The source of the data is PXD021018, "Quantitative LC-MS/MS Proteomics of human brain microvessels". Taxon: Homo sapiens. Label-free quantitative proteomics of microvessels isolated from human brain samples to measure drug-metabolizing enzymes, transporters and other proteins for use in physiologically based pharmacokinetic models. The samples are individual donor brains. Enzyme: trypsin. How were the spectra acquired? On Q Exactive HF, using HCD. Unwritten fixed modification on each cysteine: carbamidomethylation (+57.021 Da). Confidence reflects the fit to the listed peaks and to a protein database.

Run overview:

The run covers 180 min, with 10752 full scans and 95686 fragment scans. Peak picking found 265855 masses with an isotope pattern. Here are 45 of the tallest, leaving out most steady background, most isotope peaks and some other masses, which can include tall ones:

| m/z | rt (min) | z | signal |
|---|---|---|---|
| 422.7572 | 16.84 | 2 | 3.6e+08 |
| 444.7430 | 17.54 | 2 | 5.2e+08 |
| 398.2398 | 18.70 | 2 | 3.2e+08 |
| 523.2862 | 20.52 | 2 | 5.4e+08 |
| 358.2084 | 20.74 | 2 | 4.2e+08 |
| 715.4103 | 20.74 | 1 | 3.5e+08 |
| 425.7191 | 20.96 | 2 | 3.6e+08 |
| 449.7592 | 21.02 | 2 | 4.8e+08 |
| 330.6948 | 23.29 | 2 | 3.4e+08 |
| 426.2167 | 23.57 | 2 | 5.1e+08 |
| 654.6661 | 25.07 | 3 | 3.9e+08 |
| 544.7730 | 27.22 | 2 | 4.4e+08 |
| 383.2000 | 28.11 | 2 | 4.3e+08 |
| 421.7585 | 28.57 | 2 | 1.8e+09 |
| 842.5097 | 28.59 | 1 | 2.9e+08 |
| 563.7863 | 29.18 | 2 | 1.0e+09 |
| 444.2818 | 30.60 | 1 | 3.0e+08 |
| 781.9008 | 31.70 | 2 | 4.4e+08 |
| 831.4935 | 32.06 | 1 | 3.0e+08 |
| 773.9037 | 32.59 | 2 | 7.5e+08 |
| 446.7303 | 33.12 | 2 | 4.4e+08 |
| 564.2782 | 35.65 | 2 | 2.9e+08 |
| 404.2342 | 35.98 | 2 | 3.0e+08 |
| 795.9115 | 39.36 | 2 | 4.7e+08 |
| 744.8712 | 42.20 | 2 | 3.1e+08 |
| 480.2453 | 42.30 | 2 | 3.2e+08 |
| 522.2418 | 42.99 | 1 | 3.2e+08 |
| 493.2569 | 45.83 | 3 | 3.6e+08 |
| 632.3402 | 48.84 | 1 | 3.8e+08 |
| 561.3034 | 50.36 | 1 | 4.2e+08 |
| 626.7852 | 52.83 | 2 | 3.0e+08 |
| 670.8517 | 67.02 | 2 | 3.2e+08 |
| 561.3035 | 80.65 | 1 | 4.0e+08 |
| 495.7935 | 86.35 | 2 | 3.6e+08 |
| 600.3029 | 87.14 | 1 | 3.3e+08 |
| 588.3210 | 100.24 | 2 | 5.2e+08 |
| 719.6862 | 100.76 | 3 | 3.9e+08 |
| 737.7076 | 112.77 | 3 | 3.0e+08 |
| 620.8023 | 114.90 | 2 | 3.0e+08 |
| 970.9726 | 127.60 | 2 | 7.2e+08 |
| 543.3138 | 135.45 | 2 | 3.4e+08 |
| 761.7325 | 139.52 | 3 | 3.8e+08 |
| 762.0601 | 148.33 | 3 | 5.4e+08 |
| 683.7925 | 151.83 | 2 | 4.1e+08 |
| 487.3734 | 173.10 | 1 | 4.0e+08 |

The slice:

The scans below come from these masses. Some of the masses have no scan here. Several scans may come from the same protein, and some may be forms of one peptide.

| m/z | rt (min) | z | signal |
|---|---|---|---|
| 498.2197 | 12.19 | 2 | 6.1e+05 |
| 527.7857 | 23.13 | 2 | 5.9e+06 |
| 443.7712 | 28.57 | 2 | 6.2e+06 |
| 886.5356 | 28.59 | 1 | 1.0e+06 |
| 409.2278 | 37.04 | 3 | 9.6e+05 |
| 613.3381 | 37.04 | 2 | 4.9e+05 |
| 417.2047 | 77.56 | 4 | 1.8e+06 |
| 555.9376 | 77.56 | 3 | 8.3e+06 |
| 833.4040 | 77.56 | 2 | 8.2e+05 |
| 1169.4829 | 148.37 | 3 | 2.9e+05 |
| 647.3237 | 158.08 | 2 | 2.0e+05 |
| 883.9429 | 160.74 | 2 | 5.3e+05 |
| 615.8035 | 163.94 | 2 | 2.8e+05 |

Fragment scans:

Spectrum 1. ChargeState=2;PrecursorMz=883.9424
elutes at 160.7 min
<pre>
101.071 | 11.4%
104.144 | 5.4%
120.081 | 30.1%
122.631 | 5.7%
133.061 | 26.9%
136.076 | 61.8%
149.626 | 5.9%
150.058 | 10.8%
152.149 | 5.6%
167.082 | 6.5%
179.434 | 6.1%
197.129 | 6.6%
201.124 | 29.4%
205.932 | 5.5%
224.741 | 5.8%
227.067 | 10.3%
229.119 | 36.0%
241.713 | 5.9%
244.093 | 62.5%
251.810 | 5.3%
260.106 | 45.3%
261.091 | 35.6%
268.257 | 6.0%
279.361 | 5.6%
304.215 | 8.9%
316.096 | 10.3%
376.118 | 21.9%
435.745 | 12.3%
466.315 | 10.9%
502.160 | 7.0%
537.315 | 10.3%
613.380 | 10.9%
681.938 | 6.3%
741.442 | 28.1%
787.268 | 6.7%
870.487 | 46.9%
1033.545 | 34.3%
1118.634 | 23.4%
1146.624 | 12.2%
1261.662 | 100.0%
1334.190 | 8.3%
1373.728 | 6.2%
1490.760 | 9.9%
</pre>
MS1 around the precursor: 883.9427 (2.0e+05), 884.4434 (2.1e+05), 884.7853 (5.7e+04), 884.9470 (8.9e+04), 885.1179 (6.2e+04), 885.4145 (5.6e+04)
Identified fragments:
101.071,immonium Q
120.081,immonium F
136.076,immonium Y
150.058,y_1
197.129,int. PV
201.124,int. LD-CO
229.119,int. LD
244.093,int. DQ
260.106,y_2-H2O
261.091,y_2-NH3
376.118,y_3-NH3
435.745,b_7++
466.315,b_4
613.380,b_5
741.442,b_6
870.487,b_7
1033.545,b_8
1118.634,a_9
1146.624,b_9
1261.662,b_10
Leading candidate: RPVLFQEYLDIDQM (0.99)

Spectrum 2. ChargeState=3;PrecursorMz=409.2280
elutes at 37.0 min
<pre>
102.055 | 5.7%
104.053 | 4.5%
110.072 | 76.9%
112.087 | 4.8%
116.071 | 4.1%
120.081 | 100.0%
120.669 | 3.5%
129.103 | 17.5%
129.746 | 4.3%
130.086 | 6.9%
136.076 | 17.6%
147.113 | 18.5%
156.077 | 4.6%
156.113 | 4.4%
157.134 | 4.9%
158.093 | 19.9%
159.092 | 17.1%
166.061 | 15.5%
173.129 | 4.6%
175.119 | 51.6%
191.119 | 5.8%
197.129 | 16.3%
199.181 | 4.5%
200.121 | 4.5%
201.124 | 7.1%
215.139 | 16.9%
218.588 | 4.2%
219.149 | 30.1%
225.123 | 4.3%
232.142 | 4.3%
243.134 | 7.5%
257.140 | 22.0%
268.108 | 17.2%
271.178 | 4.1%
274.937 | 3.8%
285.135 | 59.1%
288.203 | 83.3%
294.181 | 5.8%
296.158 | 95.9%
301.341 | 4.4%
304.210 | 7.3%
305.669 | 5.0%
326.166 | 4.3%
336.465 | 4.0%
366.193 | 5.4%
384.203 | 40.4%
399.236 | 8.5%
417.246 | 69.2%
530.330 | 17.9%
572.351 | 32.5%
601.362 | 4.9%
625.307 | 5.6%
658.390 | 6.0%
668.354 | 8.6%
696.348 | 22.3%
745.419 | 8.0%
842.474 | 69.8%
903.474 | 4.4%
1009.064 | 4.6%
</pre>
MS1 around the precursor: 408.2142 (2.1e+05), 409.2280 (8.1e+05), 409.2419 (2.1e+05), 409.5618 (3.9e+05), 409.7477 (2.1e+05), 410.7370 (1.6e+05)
Identified fragments:
102.055,immonium E
110.072,immonium H
112.087,immonium R-NH3
120.081,immonium F
158.093,y_1-NH3
175.119,y_1
200.121,y_3-H2O++
215.139,int. IE-CO
219.149,a_2
225.123,int. IE-H2O
243.134,int. IE
257.140,int. FH-CO
271.178,y_2-NH3
285.135,int. FH
288.203,y_2
366.193,b_3-H2O
384.203,b_3
399.236,y_3-H2O
417.246,y_3
530.330,y_4
601.362,y_5
625.307,b_6
658.390,y_6
668.354,a_7
696.348,b_7
745.419,y_7
842.474,y_8
Leading candidate: VFHPSGAIEIR (0.99)

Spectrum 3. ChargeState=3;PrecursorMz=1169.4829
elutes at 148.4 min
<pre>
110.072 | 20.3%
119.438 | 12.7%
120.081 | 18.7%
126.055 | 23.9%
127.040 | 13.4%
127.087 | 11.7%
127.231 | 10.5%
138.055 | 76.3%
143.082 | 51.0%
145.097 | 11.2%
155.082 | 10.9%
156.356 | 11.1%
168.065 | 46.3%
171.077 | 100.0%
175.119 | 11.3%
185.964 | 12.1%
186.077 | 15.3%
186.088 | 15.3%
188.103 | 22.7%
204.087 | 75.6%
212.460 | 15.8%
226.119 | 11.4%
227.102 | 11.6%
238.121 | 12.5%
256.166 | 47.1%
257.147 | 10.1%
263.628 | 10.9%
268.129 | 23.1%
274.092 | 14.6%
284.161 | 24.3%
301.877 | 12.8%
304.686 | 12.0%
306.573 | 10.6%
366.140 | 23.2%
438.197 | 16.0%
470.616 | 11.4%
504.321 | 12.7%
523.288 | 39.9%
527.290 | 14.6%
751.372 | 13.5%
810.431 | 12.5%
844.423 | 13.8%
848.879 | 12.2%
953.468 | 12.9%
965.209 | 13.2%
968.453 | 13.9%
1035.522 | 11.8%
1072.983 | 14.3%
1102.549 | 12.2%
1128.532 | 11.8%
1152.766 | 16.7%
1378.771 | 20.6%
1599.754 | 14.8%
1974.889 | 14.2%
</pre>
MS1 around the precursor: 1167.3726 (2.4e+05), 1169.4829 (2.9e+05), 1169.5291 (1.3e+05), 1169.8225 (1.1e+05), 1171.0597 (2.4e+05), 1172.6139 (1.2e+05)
Identified fragments: none
Leading candidate: no reliable match

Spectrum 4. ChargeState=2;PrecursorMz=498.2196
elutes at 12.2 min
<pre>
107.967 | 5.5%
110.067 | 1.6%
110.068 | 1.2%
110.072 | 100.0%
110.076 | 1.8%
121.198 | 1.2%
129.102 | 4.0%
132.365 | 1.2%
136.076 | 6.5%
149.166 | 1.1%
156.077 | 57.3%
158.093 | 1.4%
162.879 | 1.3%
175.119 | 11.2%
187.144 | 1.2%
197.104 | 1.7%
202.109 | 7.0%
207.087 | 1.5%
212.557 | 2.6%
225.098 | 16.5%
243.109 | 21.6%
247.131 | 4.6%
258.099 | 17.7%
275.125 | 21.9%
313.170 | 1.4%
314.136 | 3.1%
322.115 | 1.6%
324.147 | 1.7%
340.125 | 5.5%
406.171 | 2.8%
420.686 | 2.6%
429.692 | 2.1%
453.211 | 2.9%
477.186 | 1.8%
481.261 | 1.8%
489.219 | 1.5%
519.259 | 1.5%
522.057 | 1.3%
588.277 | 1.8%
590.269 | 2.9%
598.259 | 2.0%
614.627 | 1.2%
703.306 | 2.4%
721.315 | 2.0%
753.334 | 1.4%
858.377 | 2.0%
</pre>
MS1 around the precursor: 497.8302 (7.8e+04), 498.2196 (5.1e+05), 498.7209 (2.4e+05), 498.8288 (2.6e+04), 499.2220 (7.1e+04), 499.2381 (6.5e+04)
Identified fragments:
110.072,immonium H
136.076,immonium Y
156.077,y_1
225.098,y_2-H2O
243.109,y_2
247.131,a_2
275.125,b_2
322.115,int. HSD-H2O
340.125,int. HSD
406.171,y_3
420.686,b_7++
429.692,y_7++
453.211,int. HSDL
477.186,b_4
489.219,parent-H2O++
519.259,y_4
590.269,b_5
703.306,y_6-H2O
721.315,y_6
753.334,b_6
858.377,y_7
Leading candidate: HHSDLYSH (0.99)

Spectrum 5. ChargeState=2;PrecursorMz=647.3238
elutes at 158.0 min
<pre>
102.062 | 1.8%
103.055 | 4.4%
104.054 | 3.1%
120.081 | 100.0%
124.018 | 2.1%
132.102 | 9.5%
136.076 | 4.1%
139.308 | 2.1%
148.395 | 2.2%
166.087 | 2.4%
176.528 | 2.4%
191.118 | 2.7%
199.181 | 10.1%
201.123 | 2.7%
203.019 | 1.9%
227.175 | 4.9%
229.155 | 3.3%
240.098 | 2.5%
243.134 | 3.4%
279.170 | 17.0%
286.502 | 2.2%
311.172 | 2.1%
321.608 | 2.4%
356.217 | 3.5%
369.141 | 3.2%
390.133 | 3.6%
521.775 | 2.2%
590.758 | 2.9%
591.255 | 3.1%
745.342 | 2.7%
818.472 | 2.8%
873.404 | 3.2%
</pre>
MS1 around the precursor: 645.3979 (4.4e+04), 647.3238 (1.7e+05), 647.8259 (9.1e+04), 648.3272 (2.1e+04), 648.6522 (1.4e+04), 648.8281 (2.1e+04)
Identified fragments:
104.054,immonium M
120.081,immonium F
132.102,y_1
199.181,a_2
227.175,b_2
243.134,int. LE
279.170,y_2
356.217,b_3
390.133,int. EME
745.342,b_6
873.404,b_7
Leading candidate: LLEMEEQAAFL (0.99)

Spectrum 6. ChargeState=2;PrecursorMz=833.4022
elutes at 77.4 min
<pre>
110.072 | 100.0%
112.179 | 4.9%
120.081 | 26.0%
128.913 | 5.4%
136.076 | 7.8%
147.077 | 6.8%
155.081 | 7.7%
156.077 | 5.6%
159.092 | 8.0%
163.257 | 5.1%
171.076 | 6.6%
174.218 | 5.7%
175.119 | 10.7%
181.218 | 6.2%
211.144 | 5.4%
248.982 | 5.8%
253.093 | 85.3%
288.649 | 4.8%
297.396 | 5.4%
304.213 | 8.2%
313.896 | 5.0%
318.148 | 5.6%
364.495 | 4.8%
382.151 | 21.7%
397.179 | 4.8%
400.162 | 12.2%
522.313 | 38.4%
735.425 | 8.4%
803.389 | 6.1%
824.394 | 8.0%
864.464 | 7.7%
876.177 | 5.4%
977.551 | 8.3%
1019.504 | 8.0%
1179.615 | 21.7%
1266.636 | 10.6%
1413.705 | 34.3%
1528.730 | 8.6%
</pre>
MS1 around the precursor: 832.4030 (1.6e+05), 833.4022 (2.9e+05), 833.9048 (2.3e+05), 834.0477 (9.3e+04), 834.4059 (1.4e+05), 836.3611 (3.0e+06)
Identified fragments:
110.072,immonium H
120.081,immonium F
175.119,y_1
253.093,b_2
382.151,b_3-H2O
400.162,b_3
522.313,y_4
735.425,y_6
824.394,parent-H2O++
864.464,y_7
977.551,y_8
1179.615,y_10
1266.636,y_11
1413.705,y_12
1528.730,y_13
Leading candidate: HDFSSDLENVPHLR (0.99)

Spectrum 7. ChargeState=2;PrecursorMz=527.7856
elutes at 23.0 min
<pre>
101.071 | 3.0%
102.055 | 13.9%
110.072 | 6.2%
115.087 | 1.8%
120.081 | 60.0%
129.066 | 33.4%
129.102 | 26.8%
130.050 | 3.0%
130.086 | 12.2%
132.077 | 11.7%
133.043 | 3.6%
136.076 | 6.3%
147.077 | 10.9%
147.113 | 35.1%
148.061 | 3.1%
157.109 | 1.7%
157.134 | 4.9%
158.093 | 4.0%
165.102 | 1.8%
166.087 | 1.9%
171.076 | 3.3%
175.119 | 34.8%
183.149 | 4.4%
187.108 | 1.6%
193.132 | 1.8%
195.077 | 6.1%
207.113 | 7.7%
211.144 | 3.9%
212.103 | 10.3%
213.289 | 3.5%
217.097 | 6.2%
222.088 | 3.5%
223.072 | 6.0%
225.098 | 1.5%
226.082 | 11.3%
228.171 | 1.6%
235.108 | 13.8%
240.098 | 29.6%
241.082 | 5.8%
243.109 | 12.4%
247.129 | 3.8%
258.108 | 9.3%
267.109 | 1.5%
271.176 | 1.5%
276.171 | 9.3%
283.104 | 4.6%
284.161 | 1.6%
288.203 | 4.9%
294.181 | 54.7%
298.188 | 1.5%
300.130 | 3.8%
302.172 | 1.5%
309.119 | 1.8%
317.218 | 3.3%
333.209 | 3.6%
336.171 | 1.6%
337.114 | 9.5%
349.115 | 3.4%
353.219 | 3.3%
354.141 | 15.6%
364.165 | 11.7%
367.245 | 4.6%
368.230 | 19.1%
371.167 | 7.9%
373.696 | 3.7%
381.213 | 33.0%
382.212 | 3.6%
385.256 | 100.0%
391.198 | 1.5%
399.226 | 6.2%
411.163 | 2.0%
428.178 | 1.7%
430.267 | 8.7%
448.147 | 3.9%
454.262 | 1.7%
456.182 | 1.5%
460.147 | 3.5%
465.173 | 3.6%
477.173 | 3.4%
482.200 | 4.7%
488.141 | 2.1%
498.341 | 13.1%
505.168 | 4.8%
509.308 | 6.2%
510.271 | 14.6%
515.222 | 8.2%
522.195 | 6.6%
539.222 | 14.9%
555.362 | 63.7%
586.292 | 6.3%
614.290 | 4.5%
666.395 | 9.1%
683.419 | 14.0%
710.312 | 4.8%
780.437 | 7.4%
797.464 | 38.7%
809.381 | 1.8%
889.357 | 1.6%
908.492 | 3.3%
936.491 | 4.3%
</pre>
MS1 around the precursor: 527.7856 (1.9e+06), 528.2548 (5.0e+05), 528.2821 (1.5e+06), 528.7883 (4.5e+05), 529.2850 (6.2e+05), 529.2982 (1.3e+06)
Identified fragments:
101.071,immonium Q
102.055,a_1
157.109,y_1-H2O
158.093,y_1-NH3
175.119,y_1
183.149,int. LP-CO
211.144,int. LP
240.098,b_2-H2O
241.082,b_2-NH3
243.109,int. QN
258.108,b_2
271.176,y_2-NH3
288.203,y_2
300.130,int. NQG
354.141,b_3-H2O
367.245,y_3-H2O
368.230,y_3-NH3
371.167,int. QNQ
385.256,y_3
482.200,b_4-H2O
498.341,y_4
539.222,b_5-H2O
555.362,y_5
666.395,y_6-NH3
683.419,y_6
780.437,y_7-NH3
797.464,y_7
908.492,y_8-NH3
Leading candidate: EQNQGLPLR (0.99)

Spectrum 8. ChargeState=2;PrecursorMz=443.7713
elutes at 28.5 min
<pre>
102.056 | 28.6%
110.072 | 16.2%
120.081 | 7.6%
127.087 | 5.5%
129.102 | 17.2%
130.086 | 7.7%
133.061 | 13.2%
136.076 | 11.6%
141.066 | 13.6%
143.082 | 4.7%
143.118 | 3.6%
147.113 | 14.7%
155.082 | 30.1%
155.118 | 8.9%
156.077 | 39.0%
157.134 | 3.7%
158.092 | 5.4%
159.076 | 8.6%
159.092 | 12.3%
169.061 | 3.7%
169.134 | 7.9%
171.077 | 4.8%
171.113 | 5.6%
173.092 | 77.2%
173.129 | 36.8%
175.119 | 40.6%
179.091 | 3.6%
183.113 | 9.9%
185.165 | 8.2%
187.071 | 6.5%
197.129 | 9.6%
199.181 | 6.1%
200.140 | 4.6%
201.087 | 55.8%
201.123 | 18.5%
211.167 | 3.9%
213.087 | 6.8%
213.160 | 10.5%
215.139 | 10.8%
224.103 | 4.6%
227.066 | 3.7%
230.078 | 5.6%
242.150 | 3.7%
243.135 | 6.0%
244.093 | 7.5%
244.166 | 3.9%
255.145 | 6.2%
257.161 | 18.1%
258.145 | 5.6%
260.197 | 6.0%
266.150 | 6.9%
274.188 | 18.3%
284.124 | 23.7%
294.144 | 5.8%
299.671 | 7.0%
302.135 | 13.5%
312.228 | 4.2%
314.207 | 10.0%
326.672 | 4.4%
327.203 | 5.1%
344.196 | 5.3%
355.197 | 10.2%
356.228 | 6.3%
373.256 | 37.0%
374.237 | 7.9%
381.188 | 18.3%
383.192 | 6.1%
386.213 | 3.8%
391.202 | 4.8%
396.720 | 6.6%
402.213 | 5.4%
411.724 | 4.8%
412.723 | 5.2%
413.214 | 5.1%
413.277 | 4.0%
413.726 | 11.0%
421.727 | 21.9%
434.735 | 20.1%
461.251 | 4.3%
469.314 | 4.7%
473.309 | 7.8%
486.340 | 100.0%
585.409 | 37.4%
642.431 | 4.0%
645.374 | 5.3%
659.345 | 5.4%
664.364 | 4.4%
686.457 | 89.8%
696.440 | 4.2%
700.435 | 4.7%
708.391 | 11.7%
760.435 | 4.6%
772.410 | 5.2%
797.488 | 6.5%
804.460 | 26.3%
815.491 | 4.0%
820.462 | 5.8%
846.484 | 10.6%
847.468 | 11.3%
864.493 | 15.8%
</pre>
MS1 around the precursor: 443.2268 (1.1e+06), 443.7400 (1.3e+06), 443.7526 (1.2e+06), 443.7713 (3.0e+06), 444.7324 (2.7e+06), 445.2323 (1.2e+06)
Identified fragments:
102.056,immonium E
158.092,y_1-NH3
173.092,a_2
173.129,int. TV-CO
175.119,y_1
183.113,int. TV-H2O
185.165,int. VL-CO
201.087,b_2
201.123,int. TV
213.160,int. VL
257.161,y_2-NH3
274.188,y_2
284.124,b_3-H2O
302.135,b_3
312.228,int. VLV
314.207,int. TVL
356.228,y_3-NH3
373.256,y_3
383.192,b_4-H2O
413.277,int. TVLV
469.314,y_4-NH3
486.340,y_4
585.409,y_5
686.457,y_6
797.488,y_7-H2O
Leading candidate: AETVLVVR (0.99)

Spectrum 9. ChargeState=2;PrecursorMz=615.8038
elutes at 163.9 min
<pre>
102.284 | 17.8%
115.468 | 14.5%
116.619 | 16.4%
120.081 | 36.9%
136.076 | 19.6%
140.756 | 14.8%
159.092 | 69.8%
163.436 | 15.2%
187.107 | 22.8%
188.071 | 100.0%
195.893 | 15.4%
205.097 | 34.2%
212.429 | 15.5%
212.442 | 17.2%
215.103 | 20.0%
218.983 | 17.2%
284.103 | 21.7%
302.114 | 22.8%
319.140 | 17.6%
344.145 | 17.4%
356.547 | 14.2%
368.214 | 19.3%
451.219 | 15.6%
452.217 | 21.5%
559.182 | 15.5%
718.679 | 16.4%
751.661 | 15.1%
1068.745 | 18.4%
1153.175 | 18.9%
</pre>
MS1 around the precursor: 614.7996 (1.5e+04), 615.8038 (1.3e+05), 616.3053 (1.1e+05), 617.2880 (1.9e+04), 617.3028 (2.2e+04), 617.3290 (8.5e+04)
Identified fragments:
159.092,immonium W
187.107,a_2
205.097,y_1
215.103,b_2
302.114,y_2-NH3
319.140,y_2
344.145,int. DLD
Leading candidate: VDLDVAGLENW (0.80)

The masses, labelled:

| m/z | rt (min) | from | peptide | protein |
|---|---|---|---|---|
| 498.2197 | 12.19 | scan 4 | HHSDLYSH | AOC3 |
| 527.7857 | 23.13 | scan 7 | EQNQGLPLR | AOC3 |
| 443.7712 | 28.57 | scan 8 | AETVLVVR | AOC3 |
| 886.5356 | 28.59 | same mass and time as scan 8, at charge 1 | AETVLVVR | AOC3 |
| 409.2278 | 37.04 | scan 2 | VFHPSGAIEIR | AOC3 |
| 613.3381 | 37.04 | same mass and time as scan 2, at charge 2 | VFHPSGAIEIR | AOC3 |
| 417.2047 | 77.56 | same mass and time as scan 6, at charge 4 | HDFSSDLENVPHLR | PRELP |
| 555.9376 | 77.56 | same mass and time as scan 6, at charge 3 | HDFSSDLENVPHLR | PRELP |
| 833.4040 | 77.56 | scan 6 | HDFSSDLENVPHLR | PRELP |
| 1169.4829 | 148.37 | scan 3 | unknown | - |
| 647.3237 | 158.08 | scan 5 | LLEMEEQAAFL | AOC3 |
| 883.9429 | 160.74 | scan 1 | RPVLFQEYLDIDQM | AOC3 |
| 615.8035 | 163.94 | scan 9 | VDLDVAGLENW (uncertain) | AOC3, if the peptide is right |

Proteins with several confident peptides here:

- Scans 1, 2, 4, 5, 7 and 8: 6 peptides of Amine oxidase [copper-containing] 3 (AOC3, Q16853). These scans cover residues 169-182, 433-441, 443-450, 456-463, 478-488 and 568-578 of its 763 residues. Scan 9 may belong here too.